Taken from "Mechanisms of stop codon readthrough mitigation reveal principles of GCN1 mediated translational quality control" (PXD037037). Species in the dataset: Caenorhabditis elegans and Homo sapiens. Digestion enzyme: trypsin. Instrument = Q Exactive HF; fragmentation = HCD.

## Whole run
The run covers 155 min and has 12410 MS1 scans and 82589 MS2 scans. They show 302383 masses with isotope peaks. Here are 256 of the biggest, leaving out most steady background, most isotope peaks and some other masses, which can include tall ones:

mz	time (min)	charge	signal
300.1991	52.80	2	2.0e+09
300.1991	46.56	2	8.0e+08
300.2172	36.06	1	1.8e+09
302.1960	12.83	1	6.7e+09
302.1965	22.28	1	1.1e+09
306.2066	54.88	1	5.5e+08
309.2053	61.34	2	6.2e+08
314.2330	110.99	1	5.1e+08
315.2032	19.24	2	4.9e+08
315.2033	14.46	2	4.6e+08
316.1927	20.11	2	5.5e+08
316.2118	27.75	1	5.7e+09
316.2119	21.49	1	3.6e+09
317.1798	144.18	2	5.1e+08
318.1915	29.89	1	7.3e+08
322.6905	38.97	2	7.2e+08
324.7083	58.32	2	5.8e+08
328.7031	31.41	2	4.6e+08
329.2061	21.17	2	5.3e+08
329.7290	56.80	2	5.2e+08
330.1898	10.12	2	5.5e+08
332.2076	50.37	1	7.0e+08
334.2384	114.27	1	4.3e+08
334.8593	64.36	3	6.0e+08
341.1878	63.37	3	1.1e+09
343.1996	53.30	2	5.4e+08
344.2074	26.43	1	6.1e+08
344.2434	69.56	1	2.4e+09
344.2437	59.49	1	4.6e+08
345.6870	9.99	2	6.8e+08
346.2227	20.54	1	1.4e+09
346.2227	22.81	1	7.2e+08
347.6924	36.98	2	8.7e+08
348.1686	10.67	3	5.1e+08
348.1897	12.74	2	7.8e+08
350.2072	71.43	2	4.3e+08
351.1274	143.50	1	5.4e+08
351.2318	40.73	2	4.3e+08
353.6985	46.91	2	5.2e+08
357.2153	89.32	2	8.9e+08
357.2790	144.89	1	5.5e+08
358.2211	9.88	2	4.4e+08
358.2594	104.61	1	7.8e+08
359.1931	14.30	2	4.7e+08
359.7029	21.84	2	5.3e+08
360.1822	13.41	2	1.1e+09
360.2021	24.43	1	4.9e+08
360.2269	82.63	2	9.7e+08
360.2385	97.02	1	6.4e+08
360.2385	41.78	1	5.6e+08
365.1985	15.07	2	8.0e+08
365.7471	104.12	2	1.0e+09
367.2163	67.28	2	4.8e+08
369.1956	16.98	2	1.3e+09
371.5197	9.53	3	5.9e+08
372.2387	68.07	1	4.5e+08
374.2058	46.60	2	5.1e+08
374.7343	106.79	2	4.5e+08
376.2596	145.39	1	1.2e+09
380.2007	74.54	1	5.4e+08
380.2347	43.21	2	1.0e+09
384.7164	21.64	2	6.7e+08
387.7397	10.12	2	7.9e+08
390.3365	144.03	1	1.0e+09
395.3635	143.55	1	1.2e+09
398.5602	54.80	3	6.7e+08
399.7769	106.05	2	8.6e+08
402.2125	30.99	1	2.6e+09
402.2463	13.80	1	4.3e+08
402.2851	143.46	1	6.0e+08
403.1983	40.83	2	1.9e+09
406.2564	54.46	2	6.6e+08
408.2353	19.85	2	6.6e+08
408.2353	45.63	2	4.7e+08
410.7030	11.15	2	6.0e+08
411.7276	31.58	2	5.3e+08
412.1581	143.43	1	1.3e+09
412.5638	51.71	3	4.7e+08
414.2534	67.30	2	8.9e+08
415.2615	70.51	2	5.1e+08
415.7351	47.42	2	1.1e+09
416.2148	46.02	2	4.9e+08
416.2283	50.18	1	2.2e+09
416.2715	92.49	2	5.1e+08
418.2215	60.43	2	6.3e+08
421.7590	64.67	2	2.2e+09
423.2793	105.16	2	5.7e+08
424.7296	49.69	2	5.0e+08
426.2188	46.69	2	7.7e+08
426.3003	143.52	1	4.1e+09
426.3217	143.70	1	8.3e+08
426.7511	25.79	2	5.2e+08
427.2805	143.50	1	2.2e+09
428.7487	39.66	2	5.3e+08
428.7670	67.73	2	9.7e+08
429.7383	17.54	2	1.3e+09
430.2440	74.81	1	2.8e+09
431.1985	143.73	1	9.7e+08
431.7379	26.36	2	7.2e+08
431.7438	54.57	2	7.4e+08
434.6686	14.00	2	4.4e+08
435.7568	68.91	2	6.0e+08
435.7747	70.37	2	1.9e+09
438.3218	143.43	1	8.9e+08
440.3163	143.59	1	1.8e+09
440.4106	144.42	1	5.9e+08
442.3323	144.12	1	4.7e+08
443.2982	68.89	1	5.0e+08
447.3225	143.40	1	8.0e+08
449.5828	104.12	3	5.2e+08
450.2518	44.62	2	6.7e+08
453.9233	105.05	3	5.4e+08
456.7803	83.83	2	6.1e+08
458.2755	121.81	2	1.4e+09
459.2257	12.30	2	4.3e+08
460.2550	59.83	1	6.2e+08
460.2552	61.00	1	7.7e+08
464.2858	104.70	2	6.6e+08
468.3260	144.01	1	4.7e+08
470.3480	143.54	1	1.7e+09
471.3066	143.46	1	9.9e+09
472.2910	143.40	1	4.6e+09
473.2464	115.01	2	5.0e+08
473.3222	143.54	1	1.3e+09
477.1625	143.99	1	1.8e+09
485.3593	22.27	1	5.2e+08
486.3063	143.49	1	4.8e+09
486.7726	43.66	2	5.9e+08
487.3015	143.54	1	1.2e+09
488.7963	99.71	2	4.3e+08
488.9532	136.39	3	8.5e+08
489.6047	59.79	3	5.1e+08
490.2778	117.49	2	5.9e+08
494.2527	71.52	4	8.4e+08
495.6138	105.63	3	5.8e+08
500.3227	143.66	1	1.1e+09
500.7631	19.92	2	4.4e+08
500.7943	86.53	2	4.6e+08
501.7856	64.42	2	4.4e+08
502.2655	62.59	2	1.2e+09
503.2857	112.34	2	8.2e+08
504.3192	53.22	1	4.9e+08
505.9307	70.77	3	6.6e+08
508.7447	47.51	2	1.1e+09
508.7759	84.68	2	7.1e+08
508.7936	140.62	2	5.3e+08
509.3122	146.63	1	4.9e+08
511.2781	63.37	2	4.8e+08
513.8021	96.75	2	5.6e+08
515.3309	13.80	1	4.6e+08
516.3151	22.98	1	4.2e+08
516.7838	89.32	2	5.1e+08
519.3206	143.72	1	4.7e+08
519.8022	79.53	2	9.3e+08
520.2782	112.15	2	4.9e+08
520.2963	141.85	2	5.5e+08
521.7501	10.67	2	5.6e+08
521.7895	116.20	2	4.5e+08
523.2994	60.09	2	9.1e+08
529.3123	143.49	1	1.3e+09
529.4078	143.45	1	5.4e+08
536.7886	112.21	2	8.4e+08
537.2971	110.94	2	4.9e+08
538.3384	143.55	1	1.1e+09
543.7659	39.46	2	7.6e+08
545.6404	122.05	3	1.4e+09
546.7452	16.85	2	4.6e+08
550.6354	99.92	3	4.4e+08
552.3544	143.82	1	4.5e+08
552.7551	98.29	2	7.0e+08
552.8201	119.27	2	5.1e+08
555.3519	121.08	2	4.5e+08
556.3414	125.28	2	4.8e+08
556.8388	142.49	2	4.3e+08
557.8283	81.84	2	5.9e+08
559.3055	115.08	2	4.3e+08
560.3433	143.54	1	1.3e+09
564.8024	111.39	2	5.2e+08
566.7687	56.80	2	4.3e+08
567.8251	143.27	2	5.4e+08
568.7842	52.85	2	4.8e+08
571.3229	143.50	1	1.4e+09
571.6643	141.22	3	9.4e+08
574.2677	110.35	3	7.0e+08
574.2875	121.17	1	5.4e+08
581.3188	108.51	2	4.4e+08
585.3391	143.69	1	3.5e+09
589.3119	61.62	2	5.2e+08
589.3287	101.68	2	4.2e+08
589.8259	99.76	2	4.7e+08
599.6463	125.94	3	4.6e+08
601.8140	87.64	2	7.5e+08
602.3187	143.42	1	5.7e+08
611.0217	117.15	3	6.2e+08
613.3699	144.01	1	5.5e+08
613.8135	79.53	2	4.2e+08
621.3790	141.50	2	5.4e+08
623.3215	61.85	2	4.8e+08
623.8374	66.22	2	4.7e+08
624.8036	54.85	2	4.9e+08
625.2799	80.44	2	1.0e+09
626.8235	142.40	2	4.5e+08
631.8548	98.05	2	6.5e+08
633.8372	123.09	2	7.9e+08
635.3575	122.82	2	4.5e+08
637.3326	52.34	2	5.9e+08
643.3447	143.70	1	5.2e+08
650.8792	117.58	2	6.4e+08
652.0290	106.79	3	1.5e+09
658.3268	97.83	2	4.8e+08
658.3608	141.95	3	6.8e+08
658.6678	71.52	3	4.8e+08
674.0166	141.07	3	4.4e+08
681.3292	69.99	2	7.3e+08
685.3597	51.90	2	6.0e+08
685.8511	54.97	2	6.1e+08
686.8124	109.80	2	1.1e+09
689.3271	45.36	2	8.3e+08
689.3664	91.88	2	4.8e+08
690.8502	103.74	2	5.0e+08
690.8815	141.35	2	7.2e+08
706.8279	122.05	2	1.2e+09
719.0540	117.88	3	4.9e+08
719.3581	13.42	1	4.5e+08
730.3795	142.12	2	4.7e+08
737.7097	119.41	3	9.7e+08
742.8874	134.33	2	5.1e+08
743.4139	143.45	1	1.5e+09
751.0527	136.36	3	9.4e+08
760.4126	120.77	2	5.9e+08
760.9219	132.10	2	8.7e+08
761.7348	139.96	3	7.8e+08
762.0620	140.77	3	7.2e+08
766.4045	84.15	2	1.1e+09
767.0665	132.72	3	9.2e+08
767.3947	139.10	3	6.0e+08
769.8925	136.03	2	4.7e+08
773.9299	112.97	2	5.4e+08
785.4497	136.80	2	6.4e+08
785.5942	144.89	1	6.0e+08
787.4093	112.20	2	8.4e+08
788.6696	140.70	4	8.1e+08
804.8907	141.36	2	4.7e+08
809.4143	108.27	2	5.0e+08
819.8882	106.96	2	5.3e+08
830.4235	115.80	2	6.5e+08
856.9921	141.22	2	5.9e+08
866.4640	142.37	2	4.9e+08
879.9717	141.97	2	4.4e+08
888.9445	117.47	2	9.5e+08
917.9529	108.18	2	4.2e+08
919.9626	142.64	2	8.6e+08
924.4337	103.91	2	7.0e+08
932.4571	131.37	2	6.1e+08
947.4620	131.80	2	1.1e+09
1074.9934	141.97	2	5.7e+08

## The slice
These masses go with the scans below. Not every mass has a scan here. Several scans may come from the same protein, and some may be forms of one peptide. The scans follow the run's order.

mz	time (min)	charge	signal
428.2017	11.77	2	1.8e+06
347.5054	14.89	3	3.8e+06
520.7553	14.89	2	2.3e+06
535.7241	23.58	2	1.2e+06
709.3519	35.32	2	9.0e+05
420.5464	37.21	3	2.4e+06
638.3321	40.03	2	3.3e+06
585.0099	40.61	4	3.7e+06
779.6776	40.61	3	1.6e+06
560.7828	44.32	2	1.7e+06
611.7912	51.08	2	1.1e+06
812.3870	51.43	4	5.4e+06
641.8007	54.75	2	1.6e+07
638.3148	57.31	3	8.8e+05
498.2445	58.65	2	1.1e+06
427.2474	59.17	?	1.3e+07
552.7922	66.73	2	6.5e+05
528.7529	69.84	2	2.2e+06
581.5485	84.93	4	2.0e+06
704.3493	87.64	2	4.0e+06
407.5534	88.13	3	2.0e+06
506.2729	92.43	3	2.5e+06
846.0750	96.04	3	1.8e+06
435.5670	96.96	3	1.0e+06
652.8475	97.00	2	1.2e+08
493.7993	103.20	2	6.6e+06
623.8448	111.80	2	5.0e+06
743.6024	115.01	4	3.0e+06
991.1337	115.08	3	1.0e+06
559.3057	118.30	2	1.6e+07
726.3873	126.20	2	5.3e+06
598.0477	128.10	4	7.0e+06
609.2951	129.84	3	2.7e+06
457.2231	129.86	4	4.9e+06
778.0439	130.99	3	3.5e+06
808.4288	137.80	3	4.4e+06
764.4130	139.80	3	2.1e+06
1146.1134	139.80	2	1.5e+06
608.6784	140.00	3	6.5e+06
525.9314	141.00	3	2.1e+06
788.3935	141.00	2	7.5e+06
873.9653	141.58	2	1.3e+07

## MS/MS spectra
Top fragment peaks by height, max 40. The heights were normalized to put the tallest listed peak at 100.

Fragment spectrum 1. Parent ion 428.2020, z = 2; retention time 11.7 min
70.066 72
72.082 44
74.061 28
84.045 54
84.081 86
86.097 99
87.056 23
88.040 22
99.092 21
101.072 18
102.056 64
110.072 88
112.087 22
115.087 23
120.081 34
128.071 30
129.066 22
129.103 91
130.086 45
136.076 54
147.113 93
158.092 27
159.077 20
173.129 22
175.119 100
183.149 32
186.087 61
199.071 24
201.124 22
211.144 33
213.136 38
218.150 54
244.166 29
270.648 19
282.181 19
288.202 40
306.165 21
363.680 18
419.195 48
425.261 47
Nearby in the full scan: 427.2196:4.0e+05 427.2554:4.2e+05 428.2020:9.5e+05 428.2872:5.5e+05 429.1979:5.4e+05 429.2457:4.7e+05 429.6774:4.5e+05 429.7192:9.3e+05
Peak labels:
175.12 y(1)
86.10 imm L/I
110.07 imm H
102.06 a(1)
84.05 imm E-H2O
419.20 prec-H2O^2+
425.26 y(3)
288.20 y(2)
158.09 y(1)-NH3
88.04 imm D
112.09 imm R-NH3
306.17 y(5)^2+
270.65 y(4)^2+
363.68 y(6)^2+
Match: EDADHLR [99%]
Protein: Phorbol-ester/DAG-type domain-containing protein (citk-2, Q21025)

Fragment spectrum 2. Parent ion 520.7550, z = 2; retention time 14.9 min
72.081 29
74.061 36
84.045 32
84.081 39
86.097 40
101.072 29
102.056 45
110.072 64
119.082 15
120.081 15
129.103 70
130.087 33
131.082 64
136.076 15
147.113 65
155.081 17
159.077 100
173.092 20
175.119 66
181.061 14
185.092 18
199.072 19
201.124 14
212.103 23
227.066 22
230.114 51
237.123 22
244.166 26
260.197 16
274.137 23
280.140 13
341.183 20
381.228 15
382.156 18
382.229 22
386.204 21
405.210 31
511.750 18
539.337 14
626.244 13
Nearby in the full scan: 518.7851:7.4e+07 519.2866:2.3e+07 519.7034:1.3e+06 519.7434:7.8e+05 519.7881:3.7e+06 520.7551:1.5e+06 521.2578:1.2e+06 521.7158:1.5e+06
Peak labels:
129.10 y(1)-H2O
147.11 y(1)
110.07 imm H
102.06 imm E
86.10 imm L/I
84.08 imm K-NH3
130.09 y(1)-NH3
84.05 imm E-H2O
101.07 a(1)
227.07 b(2)-NH3
382.16 b(7)-H2O^2+
511.75 prec-H2O^2+
260.20 y(2)
539.34 y(5)
280.14 int AAH
626.24 b(6)-H2O
Match: QDEEAAHIK [90%]
Protein: Endoplasmic reticulum-Golgi intermediate compartment protein 2 (ergi-2, G5EEW1)

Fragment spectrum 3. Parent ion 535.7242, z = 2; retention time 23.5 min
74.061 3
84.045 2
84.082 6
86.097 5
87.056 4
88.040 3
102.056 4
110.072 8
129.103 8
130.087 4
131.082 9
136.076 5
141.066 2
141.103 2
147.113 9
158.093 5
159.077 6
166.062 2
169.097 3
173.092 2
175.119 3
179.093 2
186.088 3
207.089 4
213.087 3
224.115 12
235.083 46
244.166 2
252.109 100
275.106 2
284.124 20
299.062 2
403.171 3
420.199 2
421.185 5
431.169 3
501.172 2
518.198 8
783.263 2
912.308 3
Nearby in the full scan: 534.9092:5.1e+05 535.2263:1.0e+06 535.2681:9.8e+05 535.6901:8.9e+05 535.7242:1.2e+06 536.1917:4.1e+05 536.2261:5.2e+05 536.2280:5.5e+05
Peak labels: no ion series assigned
Match: no confident match

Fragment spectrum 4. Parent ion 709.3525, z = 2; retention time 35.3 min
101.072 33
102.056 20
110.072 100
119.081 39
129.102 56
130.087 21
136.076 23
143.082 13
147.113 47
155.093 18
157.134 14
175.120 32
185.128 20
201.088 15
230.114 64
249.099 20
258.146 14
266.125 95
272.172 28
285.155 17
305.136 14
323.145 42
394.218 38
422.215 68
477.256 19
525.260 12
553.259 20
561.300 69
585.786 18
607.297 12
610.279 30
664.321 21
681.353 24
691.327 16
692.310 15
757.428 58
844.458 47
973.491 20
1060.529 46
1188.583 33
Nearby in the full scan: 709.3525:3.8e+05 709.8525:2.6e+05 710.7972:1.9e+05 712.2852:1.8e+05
Peak labels:
561.30 y(5)
230.11 b(2)
757.43 y(7)
844.46 y(8)
1060.53 y(10)
1188.58 y(11)
101.07 imm Q
175.12 y(1)
102.06 imm E
973.49 y(9)
585.79 y(11)-H2O^2+
Match: TQQSESPVPTSTR [99%]
Protein: Myelin regulatory factor homolog 1 (myrf-1, G5EFI7)

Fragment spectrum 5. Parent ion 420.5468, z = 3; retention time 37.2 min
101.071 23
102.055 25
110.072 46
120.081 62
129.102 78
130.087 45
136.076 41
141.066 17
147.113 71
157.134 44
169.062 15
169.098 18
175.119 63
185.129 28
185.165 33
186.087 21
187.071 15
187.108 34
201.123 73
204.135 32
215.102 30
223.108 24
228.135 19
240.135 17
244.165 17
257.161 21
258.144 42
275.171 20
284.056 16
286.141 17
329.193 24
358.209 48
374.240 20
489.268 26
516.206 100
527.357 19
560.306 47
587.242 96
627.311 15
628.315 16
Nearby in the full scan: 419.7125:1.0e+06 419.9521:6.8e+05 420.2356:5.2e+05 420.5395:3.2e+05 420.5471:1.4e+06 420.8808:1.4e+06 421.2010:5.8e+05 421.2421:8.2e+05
Peak labels:
516.21 b(4)
587.24 b(5)
129.10 y(1)-H2O
147.11 y(1)
560.31 y(5)
130.09 y(1)-NH3
258.14 y(2)-NH3
489.27 y(4)
102.06 a(1)
101.07 imm Q
257.16 y(2)-H2O
275.17 y(2)
374.24 y(3)
286.14 int ADV
Match: ERDDALADVQK [99%]
Protein: Phorbol-ester/DAG-type domain-containing protein (citk-2, Q21025)

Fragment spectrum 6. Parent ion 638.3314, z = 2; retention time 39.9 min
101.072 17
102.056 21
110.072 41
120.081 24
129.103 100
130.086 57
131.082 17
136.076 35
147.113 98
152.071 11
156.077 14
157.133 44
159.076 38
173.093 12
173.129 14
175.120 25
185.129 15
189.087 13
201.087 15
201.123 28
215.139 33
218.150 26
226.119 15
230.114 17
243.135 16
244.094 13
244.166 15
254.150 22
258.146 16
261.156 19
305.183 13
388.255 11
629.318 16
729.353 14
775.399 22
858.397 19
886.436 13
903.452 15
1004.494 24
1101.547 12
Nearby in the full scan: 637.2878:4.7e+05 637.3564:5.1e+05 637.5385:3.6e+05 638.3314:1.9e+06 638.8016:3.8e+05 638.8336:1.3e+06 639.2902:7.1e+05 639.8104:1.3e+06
Peak labels:
129.10 y(1)-H2O
147.11 y(1)
130.09 y(1)-NH3
159.08 b(2)
1004.49 y(9)
254.15 b(3)-H2O
775.40 y(7)
102.06 imm E
131.08 a(2)
101.07 imm Q
244.17 a(3)
903.45 y(8)
388.26 y(3)
Match: ASITQNEGSQLK [99%]
Protein: Small nuclear ribonucleoprotein associated homolog 13 (snu-13, Q21568)

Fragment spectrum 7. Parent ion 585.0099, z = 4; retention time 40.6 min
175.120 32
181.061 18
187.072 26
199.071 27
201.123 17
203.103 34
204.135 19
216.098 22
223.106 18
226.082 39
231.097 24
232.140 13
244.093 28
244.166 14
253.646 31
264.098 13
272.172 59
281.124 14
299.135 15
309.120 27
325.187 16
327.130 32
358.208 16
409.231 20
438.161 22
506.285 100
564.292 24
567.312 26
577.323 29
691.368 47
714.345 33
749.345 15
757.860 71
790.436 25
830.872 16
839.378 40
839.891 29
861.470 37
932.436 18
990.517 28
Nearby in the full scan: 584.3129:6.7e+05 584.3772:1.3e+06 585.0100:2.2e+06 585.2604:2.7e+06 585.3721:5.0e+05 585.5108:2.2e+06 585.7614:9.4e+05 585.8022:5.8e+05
Peak labels:
506.29 y(4)
757.86 y(14)^2+
272.17 y(2)
691.37 y(6)
226.08 b(2)-H2O
861.47 y(8)
203.10 int TE-CO
714.35 y(13)^2+
175.12 y(1)
327.13 b(3)-H2O
253.65 y(4)^2+
577.32 y(5)
990.52 y(9)
244.09 b(2)
187.07 int EG
790.44 y(7)
564.29 y(10)^2+
231.10 int TE
216.10 a(2)
409.23 y(3)
932.44 y(17)^2+
830.87 y(15)-NH3^2+
749.35 y(14)-NH3^2+
Match: ENTEGEYSGNEHEAVNAPHPR [99%]
Protein: Isocitrate dehydrogenase [NAD] subunit, mitochondrial (idhg-1, Q20049)

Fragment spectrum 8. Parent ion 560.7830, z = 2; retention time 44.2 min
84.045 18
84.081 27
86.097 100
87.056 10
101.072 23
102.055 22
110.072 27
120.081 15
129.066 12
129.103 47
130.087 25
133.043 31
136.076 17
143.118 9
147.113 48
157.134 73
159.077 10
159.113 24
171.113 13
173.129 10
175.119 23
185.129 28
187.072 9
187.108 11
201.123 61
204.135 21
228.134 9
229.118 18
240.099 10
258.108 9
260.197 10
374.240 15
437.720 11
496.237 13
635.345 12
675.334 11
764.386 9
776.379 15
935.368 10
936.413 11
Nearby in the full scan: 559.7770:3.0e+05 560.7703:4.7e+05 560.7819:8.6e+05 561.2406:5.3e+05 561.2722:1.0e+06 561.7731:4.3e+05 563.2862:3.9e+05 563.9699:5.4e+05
Peak labels:
86.10 imm L/I
201.12 a(2)
147.11 y(1)
129.10 y(1)-H2O
84.08 imm K-NH3
130.09 y(1)-NH3
101.07 imm Q
102.06 imm E
229.12 b(2)
84.05 imm E-H2O
635.35 y(5)
437.72 y(7)-H2O^2+
260.20 y(2)
764.39 y(6)
Match: VEQEVEM[+15.9949]LK [95%]
Protein: Phorbol-ester/DAG-type domain-containing protein (citk-2, Q21025)

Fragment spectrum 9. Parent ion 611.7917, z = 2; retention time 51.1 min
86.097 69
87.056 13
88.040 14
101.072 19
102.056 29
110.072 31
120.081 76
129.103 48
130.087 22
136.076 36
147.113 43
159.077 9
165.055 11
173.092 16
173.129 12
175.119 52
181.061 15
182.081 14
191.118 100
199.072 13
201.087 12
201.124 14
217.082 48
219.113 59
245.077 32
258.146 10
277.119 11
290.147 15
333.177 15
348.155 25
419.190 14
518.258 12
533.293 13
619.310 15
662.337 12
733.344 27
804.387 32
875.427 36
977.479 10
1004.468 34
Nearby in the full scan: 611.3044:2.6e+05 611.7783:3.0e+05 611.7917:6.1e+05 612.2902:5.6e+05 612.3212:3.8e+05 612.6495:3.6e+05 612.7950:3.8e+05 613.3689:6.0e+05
Peak labels:
191.12 a(2)
120.08 imm F
219.11 b(2)
175.12 y(1)
217.08 int ED-CO
875.43 y(8)
1004.47 y(9)
245.08 int ED
804.39 b(8)
102.06 imm E
733.34 y(6)
348.16 b(3)
173.09 int EA-CO
619.31 y(5)
290.15 y(2)
419.19 b(4)
88.04 imm D
201.12 int TV
87.06 imm N
518.26 y(4)
201.09 int EA
173.13 int TV-CO
277.12 int FE
Match: AFEAANTVEDR [99%]
Protein: SAC3/GANP/THP3 conserved domain-containing protein (hpo-10, H2KZ29)

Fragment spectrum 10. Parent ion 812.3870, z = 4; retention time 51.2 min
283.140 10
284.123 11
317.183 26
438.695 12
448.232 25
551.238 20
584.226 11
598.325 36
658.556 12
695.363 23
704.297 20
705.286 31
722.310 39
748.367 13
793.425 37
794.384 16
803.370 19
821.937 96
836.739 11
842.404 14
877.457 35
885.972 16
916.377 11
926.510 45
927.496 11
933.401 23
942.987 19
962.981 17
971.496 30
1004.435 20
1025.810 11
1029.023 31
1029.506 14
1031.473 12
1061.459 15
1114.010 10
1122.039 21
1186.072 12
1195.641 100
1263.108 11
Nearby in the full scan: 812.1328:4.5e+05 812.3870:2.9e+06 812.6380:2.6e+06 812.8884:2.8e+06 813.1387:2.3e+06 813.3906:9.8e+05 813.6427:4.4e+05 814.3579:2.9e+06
Peak labels:
1195.64 y(12)
821.94 y(17)^2+
926.51 y(9)
722.31 b(8)
793.43 y(16)^2+
598.33 y(12)^2+
877.46 y(18)-NH3^2+
705.29 b(8)-NH3
1029.02 y(21)^2+
971.50 y(20)^2+
317.18 y(3)
695.36 y(14)^2+
933.40 b(11)
1122.04 y(23)^2+
704.30 b(8)-H2O
551.24 b(6)
1004.44 b(12)
942.99 y(19)^2+
962.98 y(20)-NH3^2+
885.97 y(18)^2+
1061.46 b(13)
842.40 y(27)^3+
748.37 y(23)^3+
1186.07 y(25)^2+
1031.47 y(33)^3+
916.38 b(11)-NH3
284.12 int GPE
1263.11 y(27)^2+
283.14 int QGP
Match: GPP[+15.9949]GPEGNPGGAGEDGNQGPVGHP[+15.9949]GVP[+15.9949]GRP[+15.9949]GIP[+15.9949]GK [35%]
Protein: Cuticle collagen 8 (col-8, P18833), if the peptide is right

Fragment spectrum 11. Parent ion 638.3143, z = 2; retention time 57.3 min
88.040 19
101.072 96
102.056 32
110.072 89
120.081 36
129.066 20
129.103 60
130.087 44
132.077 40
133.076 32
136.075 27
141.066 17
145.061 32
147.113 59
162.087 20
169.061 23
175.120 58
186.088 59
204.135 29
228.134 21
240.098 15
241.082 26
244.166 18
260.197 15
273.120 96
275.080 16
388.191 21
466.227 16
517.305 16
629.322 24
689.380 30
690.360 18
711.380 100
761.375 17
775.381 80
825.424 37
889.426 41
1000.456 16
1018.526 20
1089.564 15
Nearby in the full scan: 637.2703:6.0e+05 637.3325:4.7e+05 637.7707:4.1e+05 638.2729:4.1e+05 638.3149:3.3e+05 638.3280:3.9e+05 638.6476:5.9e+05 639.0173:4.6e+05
Peak labels:
711.38 y(6)-CH4SO
273.12 b(3)
101.07 imm Q
775.38 y(6)
175.12 y(1)
889.43 y(7)
825.42 y(7)-CH4SO
102.06 imm E
145.06 b(2)
388.19 y(6)^2+
Match: SGQLNPENM[+15.9949]LR at M+1 [90%] / SGQLNP[+15.9949]ENMLR at M+1 [10%]
The peaks do not settle the modification site.
Protein: Mitochondrial import inner membrane translocase subunit TIM50 (scpl-4, Q22647)

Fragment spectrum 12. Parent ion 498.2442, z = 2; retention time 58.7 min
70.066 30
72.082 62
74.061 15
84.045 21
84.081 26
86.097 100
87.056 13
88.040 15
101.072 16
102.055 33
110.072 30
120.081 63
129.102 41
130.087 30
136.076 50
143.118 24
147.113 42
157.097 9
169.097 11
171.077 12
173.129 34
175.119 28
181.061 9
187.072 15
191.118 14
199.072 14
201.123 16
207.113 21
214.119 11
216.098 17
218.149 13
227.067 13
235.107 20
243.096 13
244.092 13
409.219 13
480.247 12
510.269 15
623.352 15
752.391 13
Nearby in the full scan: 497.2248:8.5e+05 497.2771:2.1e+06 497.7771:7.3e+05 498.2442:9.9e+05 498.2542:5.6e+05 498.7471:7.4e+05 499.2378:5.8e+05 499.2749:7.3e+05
Peak labels:
86.10 imm L/I
120.08 imm F
102.06 imm E
175.12 y(1)
84.05 imm E-H2O
216.10 a(2)
510.27 y(4)
623.35 y(5)
74.06 imm T
227.07 b(2)-NH3
244.09 b(2)
752.39 y(6)
87.06 a(1)
409.22 y(3)
Match: NEELTSFR [99%]
Protein: Phorbol-ester/DAG-type domain-containing protein (citk-2, Q21025)

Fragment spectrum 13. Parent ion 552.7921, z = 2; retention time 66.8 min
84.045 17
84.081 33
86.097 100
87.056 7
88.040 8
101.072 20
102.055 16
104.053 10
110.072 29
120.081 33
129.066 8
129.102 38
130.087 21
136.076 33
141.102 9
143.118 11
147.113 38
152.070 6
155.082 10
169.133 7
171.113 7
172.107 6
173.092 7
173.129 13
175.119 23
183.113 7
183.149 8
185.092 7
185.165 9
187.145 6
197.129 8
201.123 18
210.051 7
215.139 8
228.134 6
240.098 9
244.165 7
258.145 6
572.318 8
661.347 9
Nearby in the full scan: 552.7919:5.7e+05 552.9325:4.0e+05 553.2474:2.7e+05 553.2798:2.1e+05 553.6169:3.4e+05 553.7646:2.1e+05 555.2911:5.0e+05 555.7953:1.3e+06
Peak labels:
86.10 imm L/I
147.11 y(1)
129.10 y(1)-H2O
84.08 imm K-NH3
130.09 y(1)-NH3
101.07 a(1)
84.05 imm E-H2O
102.06 imm E
104.05 imm M
661.35 y(6)
87.06 imm N
258.15 y(2)-H2O
172.11 a(2)
Match: QALMSNLAEK [60%]
Protein: Phorbol-ester/DAG-type domain-containing protein (citk-2, Q21025), if the peptide is right

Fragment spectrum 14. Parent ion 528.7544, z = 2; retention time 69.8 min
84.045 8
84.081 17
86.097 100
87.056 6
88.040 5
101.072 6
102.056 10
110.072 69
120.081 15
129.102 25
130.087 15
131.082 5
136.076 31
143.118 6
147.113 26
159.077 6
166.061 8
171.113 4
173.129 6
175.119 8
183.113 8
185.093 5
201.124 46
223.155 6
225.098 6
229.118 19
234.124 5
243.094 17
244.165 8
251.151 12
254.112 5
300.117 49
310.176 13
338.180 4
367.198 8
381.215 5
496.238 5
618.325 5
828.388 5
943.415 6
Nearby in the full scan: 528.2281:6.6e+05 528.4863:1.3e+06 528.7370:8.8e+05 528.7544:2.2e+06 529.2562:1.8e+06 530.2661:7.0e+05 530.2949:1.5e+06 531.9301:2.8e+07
Peak labels:
86.10 imm L/I
201.12 a(2)
136.08 imm Y
147.11 y(1)
129.10 y(1)-H2O
229.12 b(2)
84.08 imm K-NH3
120.08 imm F
130.09 y(1)-NH3
310.18 y(2)
102.06 imm E
367.20 y(3)
84.05 imm E-H2O
87.06 imm N
943.42 y(8)
88.04 imm D
496.24 y(4)
828.39 y(7)
Match: IDANFEGYK [99%]
Protein: NudC domain-containing protein 1 (C44E4.5, A6PVA1)

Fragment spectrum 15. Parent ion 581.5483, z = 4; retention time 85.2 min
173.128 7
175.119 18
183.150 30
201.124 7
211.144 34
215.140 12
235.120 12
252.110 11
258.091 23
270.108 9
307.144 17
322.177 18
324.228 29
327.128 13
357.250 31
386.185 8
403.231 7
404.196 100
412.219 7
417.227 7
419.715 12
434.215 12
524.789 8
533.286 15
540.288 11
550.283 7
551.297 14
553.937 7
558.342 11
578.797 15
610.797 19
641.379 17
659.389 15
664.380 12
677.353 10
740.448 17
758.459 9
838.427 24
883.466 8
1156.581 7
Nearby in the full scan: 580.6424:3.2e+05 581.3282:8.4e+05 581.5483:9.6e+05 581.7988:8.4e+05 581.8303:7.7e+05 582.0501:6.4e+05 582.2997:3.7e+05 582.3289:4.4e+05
Peak labels:
610.80 y(10)^2+
175.12 y(1)
578.80 y(10)-CH4SO^2+
533.29 b(5)-H2O
551.30 b(5)
327.13 int PGDG
664.38 b(6)
434.22 b(4)-H2O
252.11 b(2)
540.29 y(4)
677.35 y(5)
270.11 int PGD
403.23 y(3)
553.94 y(15)^3+
Match: HNVTVLPGDGIGPEM[+15.9949]LHHVER [90%]
Protein: Isocitrate dehydrogenase [NAD] subunit, mitochondrial (idhg-1, Q20049)

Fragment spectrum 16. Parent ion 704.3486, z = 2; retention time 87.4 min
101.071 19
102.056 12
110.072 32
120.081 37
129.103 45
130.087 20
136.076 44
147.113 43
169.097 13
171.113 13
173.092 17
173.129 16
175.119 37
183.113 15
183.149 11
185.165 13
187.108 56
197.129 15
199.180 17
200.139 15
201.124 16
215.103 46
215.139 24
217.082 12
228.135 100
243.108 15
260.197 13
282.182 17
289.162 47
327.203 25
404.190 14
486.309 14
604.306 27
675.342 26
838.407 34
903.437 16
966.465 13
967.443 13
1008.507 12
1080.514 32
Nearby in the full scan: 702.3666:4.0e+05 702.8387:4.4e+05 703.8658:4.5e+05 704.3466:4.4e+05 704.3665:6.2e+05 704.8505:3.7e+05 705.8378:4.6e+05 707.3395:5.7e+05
Peak labels:
187.11 a(2)
289.16 y(2)
215.10 b(2)
136.08 imm Y
175.12 y(1)
838.41 y(7)
1080.51 y(9)
604.31 y(5)
675.34 y(6)
327.20 int VIN
101.07 imm Q
404.19 y(3)
966.47 y(8)
Match: DVINQYASIDNR [99%]
Protein: PAP-associated domain-containing protein (C07D10.5, Q17780)

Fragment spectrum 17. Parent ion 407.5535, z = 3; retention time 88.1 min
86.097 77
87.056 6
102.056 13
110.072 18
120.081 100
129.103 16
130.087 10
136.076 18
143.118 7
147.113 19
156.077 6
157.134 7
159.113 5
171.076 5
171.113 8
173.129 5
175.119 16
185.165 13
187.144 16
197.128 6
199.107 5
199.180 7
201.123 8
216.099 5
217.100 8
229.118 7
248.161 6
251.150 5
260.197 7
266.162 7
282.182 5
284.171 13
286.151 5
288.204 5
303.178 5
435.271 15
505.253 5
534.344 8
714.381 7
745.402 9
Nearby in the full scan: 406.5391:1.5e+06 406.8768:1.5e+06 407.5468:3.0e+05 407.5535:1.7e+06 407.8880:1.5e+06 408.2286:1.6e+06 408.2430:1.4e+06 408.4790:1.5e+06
Peak labels:
120.08 imm F
86.10 imm L/I
147.11 y(1)
110.07 imm H
136.08 imm Y
129.10 y(1)-H2O
284.17 y(2)
130.09 y(1)-NH3
745.40 y(6)
266.16 y(2)-H2O
87.06 imm N
251.15 int LH
216.10 int NT
Match: FNTLANYLHK [90%]
Protein: PAP-associated domain-containing protein (C07D10.5, Q17780)

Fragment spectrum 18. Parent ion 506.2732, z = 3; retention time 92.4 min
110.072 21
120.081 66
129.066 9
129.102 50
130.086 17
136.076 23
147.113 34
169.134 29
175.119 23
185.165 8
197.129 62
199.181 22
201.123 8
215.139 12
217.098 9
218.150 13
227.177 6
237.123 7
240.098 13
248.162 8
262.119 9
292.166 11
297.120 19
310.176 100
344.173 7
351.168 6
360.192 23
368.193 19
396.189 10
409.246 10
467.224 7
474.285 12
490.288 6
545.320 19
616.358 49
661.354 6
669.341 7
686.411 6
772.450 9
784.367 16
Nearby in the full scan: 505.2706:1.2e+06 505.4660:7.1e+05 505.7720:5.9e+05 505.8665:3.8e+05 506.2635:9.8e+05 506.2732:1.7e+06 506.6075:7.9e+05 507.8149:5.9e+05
Peak labels:
129.10 y(1)-H2O
147.11 y(1)
136.08 imm Y
110.07 imm H
130.09 y(1)-NH3
218.15 y(2)
215.14 a(2)
201.12 y(2)-NH3
661.35 y(6)
Match: ELVTYLHSQIDAK [75%]
Protein: Phorbol-ester/DAG-type domain-containing protein (citk-2, Q21025), if the peptide is right

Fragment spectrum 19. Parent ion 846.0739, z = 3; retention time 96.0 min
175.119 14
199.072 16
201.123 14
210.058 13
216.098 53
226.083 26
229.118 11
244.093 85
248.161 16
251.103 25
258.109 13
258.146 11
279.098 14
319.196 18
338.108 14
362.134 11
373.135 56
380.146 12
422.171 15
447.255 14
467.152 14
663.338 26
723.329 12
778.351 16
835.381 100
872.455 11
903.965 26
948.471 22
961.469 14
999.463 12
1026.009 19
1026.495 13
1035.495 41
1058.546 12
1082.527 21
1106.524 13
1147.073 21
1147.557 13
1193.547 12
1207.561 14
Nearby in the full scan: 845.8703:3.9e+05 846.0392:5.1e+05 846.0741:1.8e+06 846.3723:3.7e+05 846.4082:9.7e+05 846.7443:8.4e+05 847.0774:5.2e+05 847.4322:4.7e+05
Peak labels:
835.38 y(8)
244.09 b(2)
373.14 b(3)
216.10 a(2)
1035.50 y(10)
903.97 y(17)^2+
663.34 y(6)
226.08 b(2)-H2O
948.47 y(9)
1147.07 y(21)^2+
1082.53 y(20)^2+
1026.01 y(19)^2+
319.20 y(3)
248.16 y(2)
778.35 y(7)
961.47 y(18)^2+
447.26 y(4)
201.12 int SL
1207.56 y(12)
1106.52 y(11)
258.11 int EQ
999.46 b(8)
258.15 int SLG
229.12 int DL
Match: NEELEDLRQTTTASLGDSEQATK [99%]
Protein: Phorbol-ester/DAG-type domain-containing protein (citk-2, Q21025)

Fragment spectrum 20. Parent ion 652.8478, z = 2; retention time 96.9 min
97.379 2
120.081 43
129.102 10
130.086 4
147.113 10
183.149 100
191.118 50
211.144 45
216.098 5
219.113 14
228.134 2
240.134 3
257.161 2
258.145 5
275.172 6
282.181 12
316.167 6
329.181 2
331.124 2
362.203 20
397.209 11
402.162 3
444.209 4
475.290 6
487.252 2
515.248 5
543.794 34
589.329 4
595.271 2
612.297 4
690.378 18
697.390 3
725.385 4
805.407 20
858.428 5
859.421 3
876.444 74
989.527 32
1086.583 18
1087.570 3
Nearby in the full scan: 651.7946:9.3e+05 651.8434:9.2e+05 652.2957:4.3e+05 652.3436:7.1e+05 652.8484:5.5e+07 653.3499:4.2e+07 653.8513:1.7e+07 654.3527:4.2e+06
Peak labels:
183.15 int PL-CO
876.44 y(8)
191.12 a(2)
211.14 int PL
120.08 imm F
543.79 y(10)^2+
989.53 y(9)
362.20 y(3)
805.41 y(7)
690.38 y(6)
1086.58 y(10)
219.11 b(2)
282.18 int PLA
397.21 int PLAD
147.11 y(1)
129.10 y(1)-H2O
475.29 y(4)
275.17 y(2)
316.17 b(3)
858.43 y(8)-H2O
258.15 y(2)-NH3
216.10 int TN
589.33 y(5)
444.21 int DTNL
612.30 int PLADTN
130.09 y(1)-NH3
859.42 y(8)-NH3
402.16 int ADTN
329.18 int TNL
257.16 y(2)-H2O
331.12 int DTN
228.13 int NL
Match: AFPLADTNLSQK [99%]
Protein: Small nuclear ribonucleoprotein associated homolog 13 (snu-13, Q21568)

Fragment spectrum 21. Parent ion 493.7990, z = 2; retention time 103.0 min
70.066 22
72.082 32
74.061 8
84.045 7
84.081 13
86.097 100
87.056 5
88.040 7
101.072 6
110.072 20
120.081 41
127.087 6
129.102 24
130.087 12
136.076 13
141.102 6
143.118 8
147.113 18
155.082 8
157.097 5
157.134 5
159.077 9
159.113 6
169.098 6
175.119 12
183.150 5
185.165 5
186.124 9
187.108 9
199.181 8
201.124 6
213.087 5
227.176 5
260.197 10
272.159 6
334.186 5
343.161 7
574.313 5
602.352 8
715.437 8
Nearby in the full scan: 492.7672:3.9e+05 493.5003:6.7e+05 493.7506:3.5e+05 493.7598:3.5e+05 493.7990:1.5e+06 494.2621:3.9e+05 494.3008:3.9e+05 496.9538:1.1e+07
Peak labels:
86.10 imm L/I
129.10 y(1)-H2O
147.11 y(1)
84.08 imm K-NH3
130.09 y(1)-NH3
260.20 y(2)
159.08 b(2)
715.44 y(6)
602.35 y(5)
74.06 a(1)
88.04 imm D
343.16 int LND
272.16 b(3)
87.06 imm N
Match: TGILLNDLK [99%]
Protein: PAP-associated domain-containing protein (C07D10.5, Q17780)

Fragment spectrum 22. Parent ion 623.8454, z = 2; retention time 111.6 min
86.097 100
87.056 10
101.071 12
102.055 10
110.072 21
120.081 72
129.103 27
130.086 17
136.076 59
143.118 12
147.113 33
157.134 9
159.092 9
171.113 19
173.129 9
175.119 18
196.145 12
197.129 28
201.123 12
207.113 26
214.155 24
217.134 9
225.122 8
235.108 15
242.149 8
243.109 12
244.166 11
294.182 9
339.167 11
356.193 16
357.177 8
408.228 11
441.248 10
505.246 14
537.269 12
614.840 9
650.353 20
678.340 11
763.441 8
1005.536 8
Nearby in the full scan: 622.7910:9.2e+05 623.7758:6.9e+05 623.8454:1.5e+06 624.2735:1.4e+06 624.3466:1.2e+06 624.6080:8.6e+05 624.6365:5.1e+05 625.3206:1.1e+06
Peak labels:
86.10 imm L/I
120.08 imm F
147.11 y(1)
129.10 y(1)-H2O
214.16 a(2)
650.35 y(5)
130.09 y(1)-NH3
356.19 b(3)
537.27 y(4)
101.07 a(1)
243.11 int NQ
408.23 y(3)
339.17 b(3)-NH3
102.06 imm E
87.06 imm N
294.18 y(2)
614.84 prec-H2O^2+
357.18 int IEN
242.15 b(2)
225.12 b(2)-NH3
1005.54 y(8)
763.44 y(6)
Match: QLNQIIENFK [99%]
Protein: Nuclear RNA export factor 1 (nxf-1, Q9XVS7)

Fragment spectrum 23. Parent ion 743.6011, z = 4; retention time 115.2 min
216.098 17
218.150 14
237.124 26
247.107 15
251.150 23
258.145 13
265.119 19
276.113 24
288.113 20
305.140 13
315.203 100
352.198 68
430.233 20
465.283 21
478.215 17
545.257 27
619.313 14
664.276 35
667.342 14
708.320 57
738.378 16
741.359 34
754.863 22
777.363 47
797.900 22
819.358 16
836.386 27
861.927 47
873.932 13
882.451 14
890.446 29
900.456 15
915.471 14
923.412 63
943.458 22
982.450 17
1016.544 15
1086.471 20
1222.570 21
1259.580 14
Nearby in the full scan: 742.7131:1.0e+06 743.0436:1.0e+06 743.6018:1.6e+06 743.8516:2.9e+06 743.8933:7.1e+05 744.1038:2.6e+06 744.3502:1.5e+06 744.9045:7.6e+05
Peak labels:
315.20 y(3)
352.20 b(3)
923.41 y(8)
708.32 y(6)
861.93 b(15)^2+
741.36 b(13)^2+
836.39 y(7)
545.26 y(5)
251.15 int IH
943.46 b(16)^2+
797.90 b(14)^2+
465.28 b(4)
1086.47 y(9)
430.23 y(4)
216.10 int SQ
982.45 b(9)
738.38 b(7)
819.36 y(13)^2+
619.31 b(11)^2+
218.15 y(2)
667.34 b(6)
Match: TIHLSDAEDVRPM[+15.9949]LQYYSQYDDPAK [99%]
Protein: Mitochondrial import inner membrane translocase subunit TIM50 (scpl-4, Q22647)

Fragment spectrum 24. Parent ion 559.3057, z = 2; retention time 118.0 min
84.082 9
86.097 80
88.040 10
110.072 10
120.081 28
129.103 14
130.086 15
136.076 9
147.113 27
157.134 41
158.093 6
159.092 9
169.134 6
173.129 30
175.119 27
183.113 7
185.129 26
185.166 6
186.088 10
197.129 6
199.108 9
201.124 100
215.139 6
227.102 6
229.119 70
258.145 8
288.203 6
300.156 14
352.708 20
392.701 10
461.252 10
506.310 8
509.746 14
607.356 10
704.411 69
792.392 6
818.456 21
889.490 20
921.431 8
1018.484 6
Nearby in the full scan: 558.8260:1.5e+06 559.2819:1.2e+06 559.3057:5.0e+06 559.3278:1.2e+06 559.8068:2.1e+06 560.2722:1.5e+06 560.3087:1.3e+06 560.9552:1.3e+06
Peak labels:
201.12 a(2)
86.10 imm L/I
229.12 b(2)
704.41 y(6)
157.13 int LA-CO
120.08 imm F
175.12 y(1)
185.13 int LA
818.46 y(7)
889.49 y(8)
352.71 y(6)^2+
300.16 b(3)
607.36 y(5)
186.09 int AN
88.04 a(1)
199.11 int PT
506.31 y(4)
158.09 y(1)-NH3
288.20 y(2)
Match: DLANPTAFIR [65%] / DIANPTAFIR [35%]
The I/L forms fit the peaks equally well.
Protein: Isocitrate dehydrogenase [NAD] subunit, mitochondrial (idhg-1, Q20049)

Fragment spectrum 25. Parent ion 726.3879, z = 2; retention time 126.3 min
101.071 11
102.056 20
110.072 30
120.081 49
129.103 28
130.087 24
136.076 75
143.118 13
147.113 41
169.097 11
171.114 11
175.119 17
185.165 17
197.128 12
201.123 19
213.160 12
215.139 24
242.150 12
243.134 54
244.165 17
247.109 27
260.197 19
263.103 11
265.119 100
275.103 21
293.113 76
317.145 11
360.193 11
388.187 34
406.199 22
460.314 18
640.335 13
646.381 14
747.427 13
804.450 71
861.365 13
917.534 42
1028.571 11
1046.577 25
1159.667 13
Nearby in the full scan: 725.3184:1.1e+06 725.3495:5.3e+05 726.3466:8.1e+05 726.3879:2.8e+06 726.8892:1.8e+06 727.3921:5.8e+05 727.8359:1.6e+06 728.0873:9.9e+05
Peak labels:
265.12 a(2)
293.11 b(2)
136.08 imm Y
804.45 y(8)
243.13 int LE
917.53 y(9)
147.11 y(1)
388.19 b(3)-H2O
129.10 y(1)-H2O
1046.58 y(10)
215.14 int LE-CO
130.09 y(1)-NH3
406.20 b(3)
275.10 b(2)-H2O
102.06 a(1)
260.20 y(2)
201.12 int SL
460.31 y(4)
646.38 y(6)
143.12 int IG-CO
747.43 y(7)
1159.67 y(11)
171.11 int IG
1028.57 y(10)-H2O
Match: EYLEIGTGESLIK [99%]
Protein: PAP-associated domain-containing protein (C07D10.5, Q17780)

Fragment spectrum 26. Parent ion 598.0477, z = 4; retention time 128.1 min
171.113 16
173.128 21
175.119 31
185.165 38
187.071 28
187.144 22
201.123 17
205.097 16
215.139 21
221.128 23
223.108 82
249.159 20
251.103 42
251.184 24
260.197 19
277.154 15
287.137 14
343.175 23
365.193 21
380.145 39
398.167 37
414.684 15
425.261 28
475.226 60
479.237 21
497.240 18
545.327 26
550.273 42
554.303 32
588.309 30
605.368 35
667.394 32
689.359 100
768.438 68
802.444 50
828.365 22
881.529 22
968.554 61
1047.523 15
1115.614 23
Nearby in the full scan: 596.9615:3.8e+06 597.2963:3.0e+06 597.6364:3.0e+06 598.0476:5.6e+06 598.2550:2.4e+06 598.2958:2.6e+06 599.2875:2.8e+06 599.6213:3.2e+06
Peak labels:
768.44 y(6)
968.55 y(8)
550.27 b(5)
667.39 y(5)
554.30 y(4)
175.12 y(1)
425.26 y(3)
1115.61 y(9)
881.53 y(7)
828.37 b(7)
479.24 b(4)
365.19 b(3)
414.68 b(7)^2+
Match: NLHNAYDADASTFSLTIEHLR at M+1 [99%]
Protein: Nuclear RNA export factor 1 (nxf-1, Q9XVS7)

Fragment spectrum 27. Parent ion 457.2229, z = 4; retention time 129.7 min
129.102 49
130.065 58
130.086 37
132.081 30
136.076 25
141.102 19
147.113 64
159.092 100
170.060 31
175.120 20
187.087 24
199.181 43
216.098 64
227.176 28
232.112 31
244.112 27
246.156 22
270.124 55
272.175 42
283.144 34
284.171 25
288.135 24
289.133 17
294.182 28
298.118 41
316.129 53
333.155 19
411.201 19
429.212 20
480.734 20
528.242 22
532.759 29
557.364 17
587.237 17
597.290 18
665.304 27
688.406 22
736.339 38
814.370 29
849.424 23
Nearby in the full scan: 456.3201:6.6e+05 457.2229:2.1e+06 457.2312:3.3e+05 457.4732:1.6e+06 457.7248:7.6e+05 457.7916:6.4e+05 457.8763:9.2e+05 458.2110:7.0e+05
Peak labels:
159.09 imm W
147.11 y(1)
216.10 int SQ
316.13 b(2)
129.10 y(1)-H2O
298.12 b(2)-H2O
736.34 y(6)
130.09 y(1)-NH3
532.76 y(9)^2+
665.30 y(5)
284.17 y(2)
288.14 a(2)
849.42 y(7)
528.24 y(4)
429.21 b(3)
480.73 y(8)-NH3^2+
411.20 b(3)-H2O
333.16 y(5)^2+
597.29 b(4)-H2O
Match: EWIWFSQIAHDEHK [99%]
Protein: NADH dehydrogenase [ubiquinone] 1 beta subcomplex subunit 11, mitochondrial (ndub-11, O44509)

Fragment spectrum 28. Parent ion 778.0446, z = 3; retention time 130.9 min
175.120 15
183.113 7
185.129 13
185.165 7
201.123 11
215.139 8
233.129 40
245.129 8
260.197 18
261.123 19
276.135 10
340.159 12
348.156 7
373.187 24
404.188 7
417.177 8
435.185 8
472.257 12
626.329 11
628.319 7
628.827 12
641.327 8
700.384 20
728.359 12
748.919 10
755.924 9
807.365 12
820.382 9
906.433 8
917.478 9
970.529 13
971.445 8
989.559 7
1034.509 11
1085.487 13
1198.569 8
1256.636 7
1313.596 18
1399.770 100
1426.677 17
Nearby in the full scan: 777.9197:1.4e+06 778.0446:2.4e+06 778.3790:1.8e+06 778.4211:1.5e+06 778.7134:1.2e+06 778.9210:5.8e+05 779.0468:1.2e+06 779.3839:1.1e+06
Peak labels:
233.13 a(2)
373.19 int PFQ
261.12 b(2)
260.20 y(2)
1313.60 y(11)
1426.68 y(12)
1085.49 y(9)
472.26 int PFQV
728.36 y(6)
807.37 b(7)
641.33 y(5)
417.18 b(4)-H2O
971.45 y(8)
906.43 b(8)
1198.57 y(10)
435.19 b(4)
348.16 b(3)
Match: PYSSPFQVIDLNNESHEDLK [99%]
Protein: Phorbol-ester/DAG-type domain-containing protein (citk-2, Q21025)

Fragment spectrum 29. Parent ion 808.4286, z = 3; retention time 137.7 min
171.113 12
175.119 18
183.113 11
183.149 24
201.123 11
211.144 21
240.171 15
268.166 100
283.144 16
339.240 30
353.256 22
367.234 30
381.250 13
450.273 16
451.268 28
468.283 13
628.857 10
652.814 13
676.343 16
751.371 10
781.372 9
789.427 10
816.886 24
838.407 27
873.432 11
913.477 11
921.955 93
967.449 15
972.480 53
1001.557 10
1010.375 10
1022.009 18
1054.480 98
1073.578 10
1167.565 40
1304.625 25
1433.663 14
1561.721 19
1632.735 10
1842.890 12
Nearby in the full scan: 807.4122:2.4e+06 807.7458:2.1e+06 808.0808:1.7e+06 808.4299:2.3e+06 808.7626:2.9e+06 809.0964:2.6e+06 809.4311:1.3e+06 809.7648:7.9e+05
Peak labels:
268.17 b(3)
1054.48 y(9)
921.96 y(17)^2+
972.48 y(18)^2+
1167.57 y(10)
367.23 int PGLV
451.27 y(3)
838.41 y(7)
1304.63 y(11)
816.89 y(15)^2+
183.15 a(2)
353.26 a(4)
211.14 b(2)
1561.72 y(14)
175.12 y(1)
1022.01 y(19)^2+
676.34 y(5)-H2O
967.45 y(8)
240.17 a(3)
1433.66 y(12)
468.28 int PGLVT
381.25 b(4)
652.81 y(11)^2+
1842.89 y(17)
171.11 int GL
201.12 int VT
183.11 int VT-H2O
873.43 y(16)^2+
751.37 y(6)
628.86 b(13)^2+
781.37 y(14)^2+
Match: IPGLVTPLAGAEHISESGQDIYR [99%]
Protein: Endoplasmic reticulum-Golgi intermediate compartment protein 2 (ergi-2, G5EEW1)

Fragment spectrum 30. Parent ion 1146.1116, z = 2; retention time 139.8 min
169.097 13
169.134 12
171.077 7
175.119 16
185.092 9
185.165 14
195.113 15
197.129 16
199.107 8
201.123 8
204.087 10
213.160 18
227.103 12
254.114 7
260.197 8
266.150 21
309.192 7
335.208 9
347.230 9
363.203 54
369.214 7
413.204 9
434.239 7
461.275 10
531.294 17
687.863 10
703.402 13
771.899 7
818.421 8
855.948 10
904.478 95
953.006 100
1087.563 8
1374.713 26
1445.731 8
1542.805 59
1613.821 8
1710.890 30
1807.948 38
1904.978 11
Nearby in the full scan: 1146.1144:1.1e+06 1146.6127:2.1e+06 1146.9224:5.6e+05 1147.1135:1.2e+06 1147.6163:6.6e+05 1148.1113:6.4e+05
Peak labels:
953.01 y(19)^2+
904.48 y(18)^2+
1542.81 y(15)
363.20 int PPPA
1807.95 y(18)
1710.89 y(17)
1374.71 y(13)
266.15 int PPA
213.16 b(2)
531.29 int PPPAPA
195.11 int PP
185.17 a(2)
703.40 y(6)
169.10 int PA
1904.98 y(19)
855.95 y(17)^2+
687.86 y(13)^2+
461.28 y(4)
185.09 int SP
347.23 y(3)
818.42 y(7)
1087.56 y(22)-H2O^2+
1613.82 y(16)
201.12 int LS
199.11 int PT
1445.73 y(14)
260.20 y(2)
771.90 y(15)^2+
434.24 int PPAPA
369.21 b(4)-H2O
Match: VLSSPPPAPAPTSSAIDELNSLK [99%]
Protein: Mitochondrial import inner membrane translocase subunit TIM50 (scpl-4, Q22647)

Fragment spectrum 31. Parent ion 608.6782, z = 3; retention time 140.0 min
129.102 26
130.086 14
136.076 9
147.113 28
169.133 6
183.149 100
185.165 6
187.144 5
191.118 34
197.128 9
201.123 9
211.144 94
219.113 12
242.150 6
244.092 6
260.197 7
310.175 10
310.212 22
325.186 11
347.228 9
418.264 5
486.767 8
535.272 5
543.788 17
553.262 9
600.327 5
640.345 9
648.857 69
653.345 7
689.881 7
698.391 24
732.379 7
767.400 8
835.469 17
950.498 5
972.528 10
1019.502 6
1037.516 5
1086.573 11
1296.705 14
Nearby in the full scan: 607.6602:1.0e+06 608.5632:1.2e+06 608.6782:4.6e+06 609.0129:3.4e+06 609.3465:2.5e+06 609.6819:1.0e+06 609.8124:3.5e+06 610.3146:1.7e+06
Peak labels:
183.15 int PI-CO
211.14 int PI
648.86 y(12)^2+
191.12 a(2)
147.11 y(1)
129.10 y(1)-H2O
698.39 y(13)^2+
310.21 int PIV
835.47 y(8)
543.79 y(10)^2+
130.09 y(1)-NH3
1296.71 y(12)
219.11 b(2)
325.19 int PIN
1086.57 y(10)
972.53 y(9)
347.23 y(3)
640.35 y(12)-NH3^2+
197.13 int VP
201.12 y(4)-NH3^2+
486.77 y(9)^2+
260.20 y(2)
689.88 y(13)-NH3^2+
169.13 int VP-CO
600.33 y(11)^2+
535.27 y(10)-NH3^2+
418.26 y(4)
Match: FAPIVPINHGNVFASIK [99%]
Protein: Mitochondrial import inner membrane translocase subunit TIM50 (scpl-4, Q22647)

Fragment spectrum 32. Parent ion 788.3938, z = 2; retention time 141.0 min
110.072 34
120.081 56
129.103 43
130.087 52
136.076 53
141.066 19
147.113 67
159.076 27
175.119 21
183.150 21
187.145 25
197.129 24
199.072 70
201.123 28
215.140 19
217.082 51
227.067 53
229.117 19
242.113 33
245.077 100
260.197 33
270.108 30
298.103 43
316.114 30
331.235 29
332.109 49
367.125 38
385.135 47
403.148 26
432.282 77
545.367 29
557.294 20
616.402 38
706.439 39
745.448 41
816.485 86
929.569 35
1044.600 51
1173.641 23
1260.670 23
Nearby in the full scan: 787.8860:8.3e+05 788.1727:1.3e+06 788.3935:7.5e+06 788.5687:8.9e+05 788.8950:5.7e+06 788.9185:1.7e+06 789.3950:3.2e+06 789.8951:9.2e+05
Peak labels:
245.08 b(2)
816.49 y(8)
432.28 y(4)
147.11 y(1)
227.07 b(2)-H2O
130.09 y(1)-NH3
1044.60 y(10)
217.08 a(2)
332.11 int SED
385.14 b(4)-H2O
129.10 y(1)-H2O
298.10 b(3)-H2O
745.45 y(7)
616.40 y(6)
929.57 y(9)
260.20 y(2)
316.11 b(3)
331.24 y(3)
545.37 y(5)
201.12 int DL-CO
159.08 int AS
403.15 b(4)
187.15 int IT-CO
197.13 int IT-H2O
1173.64 y(11)
1260.67 y(12)
215.14 int IT
229.12 int DL
141.07 int AS-H2O
Match: EDASEDLAEAITAIK [99%]
Protein: Isocitrate dehydrogenase [NAD] subunit, mitochondrial (idhg-1, Q20049)

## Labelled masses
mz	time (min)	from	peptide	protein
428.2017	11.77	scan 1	EDADHLR	citk-2
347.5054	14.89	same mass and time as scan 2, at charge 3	QDEEAAHIK	ergi-2
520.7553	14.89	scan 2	QDEEAAHIK	ergi-2
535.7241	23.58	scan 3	not assigned	-
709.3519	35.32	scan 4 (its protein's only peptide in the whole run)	TQQSESPVPTSTR	myrf-1 (rests on one peptide)
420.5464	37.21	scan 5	ERDDALADVQK	citk-2
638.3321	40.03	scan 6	ASITQNEGSQLK	snu-13
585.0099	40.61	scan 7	ENTEGEYSGNEHEAVNAPHPR	idhg-1
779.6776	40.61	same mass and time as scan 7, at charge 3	ENTEGEYSGNEHEAVNAPHPR	idhg-1
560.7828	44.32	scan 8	VEQEVEM[+15.9949]LK	citk-2
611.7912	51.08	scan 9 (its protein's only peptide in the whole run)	AFEAANTVEDR	hpo-10 (rests on one peptide)
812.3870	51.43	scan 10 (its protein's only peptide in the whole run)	GPP[+15.9949]GPEGNPGGAGEDGNQGPVGHP[+15.9949]GVP[+15.9949]GRP[+15.9949]GIP[+15.9949]GK (only a guess)	col-8, if the peptide is right (rests on one peptide)
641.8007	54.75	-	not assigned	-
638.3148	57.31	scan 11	SGQLNPENM[+15.9949]LR at M+1 (site uncertain)	scpl-4
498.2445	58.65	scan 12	NEELTSFR	citk-2
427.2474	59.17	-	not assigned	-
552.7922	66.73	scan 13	QALMSNLAEK (uncertain)	citk-2, if the peptide is right
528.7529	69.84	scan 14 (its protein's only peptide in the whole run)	IDANFEGYK	C44E4.5 (rests on one peptide)
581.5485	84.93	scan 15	HNVTVLPGDGIGPEM[+15.9949]LHHVER	idhg-1
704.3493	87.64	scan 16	DVINQYASIDNR	C07D10.5
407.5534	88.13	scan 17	FNTLANYLHK	C07D10.5
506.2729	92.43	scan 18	ELVTYLHSQIDAK (uncertain)	citk-2, if the peptide is right
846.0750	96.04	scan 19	NEELEDLRQTTTASLGDSEQATK	citk-2
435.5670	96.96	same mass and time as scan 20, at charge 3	AFPLADTNLSQK	snu-13
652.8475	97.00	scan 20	AFPLADTNLSQK	snu-13
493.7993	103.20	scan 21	TGILLNDLK	C07D10.5
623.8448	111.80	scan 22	QLNQIIENFK	nxf-1
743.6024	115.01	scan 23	TIHLSDAEDVRPM[+15.9949]LQYYSQYDDPAK	scpl-4
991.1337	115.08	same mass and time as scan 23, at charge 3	TIHLSDAEDVRPM[+15.9949]LQYYSQYDDPAK	scpl-4
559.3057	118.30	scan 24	DLANPTAFIR (I or L uncertain)	idhg-1
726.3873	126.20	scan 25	EYLEIGTGESLIK	C07D10.5
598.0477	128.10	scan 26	NLHNAYDADASTFSLTIEHLR at M+1	nxf-1
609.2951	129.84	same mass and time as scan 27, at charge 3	EWIWFSQIAHDEHK	ndub-11
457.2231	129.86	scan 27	EWIWFSQIAHDEHK	ndub-11
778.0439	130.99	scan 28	PYSSPFQVIDLNNESHEDLK	citk-2
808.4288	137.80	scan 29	IPGLVTPLAGAEHISESGQDIYR	ergi-2
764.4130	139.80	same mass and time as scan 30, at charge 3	VLSSPPPAPAPTSSAIDELNSLK	scpl-4
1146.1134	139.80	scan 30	VLSSPPPAPAPTSSAIDELNSLK	scpl-4
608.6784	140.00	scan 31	FAPIVPINHGNVFASIK	scpl-4
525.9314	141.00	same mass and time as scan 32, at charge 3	EDASEDLAEAITAIK	idhg-1
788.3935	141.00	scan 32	EDASEDLAEAITAIK	idhg-1
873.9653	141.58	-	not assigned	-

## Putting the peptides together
- Scans 1, 5, 8, 12, 19 and 28: 6 peptides of Phorbol-ester/DAG-type domain-containing protein (citk-2, Q21025). These scans cover residues 29-48, 183-190, 305-327, 367-377, 489-497 and 536-542 of its 1286 residues. Scans 13 and 18 may belong here too.
- Scans 2 and 29: 2 peptides of Endoplasmic reticulum-Golgi intermediate compartment protein 2 (ergi-2, G5EEW1). These scans cover residues 173-181 and 276-298 of its 428 residues.
- Scans 6 and 20: 2 peptides of Small nuclear ribonucleoprotein associated homolog 13 (snu-13, Q21568). These scans cover residues 10-21 and 102-113 of its 128 residues.
- Scans 7, 15, 24 and 32: 4 peptides of Isocitrate dehydrogenase [NAD] subunit, mitochondrial (idhg-1, Q20049). These scans cover residues 52-72, 92-106, 165-185 and 323-332 of its 396 residues.
- Scans 11, 23, 30 and 31: 4 peptides of Mitochondrial import inner membrane translocase subunit TIM50 (scpl-4, Q22647). These scans cover residues 48-64, 101-123, 354-364 and 386-410 of its 452 residues.
- Scans 16, 17, 21 and 25: 4 peptides of PAP-associated domain-containing protein (C07D10.5, Q17780). These scans cover residues 194-215, 298-310 and 361-369 of its 380 residues.
- Scans 22 and 26: 2 peptides of Nuclear RNA export factor 1 (nxf-1, Q9XVS7). These scans cover residues 119-128 and 388-408 of its 628 residues.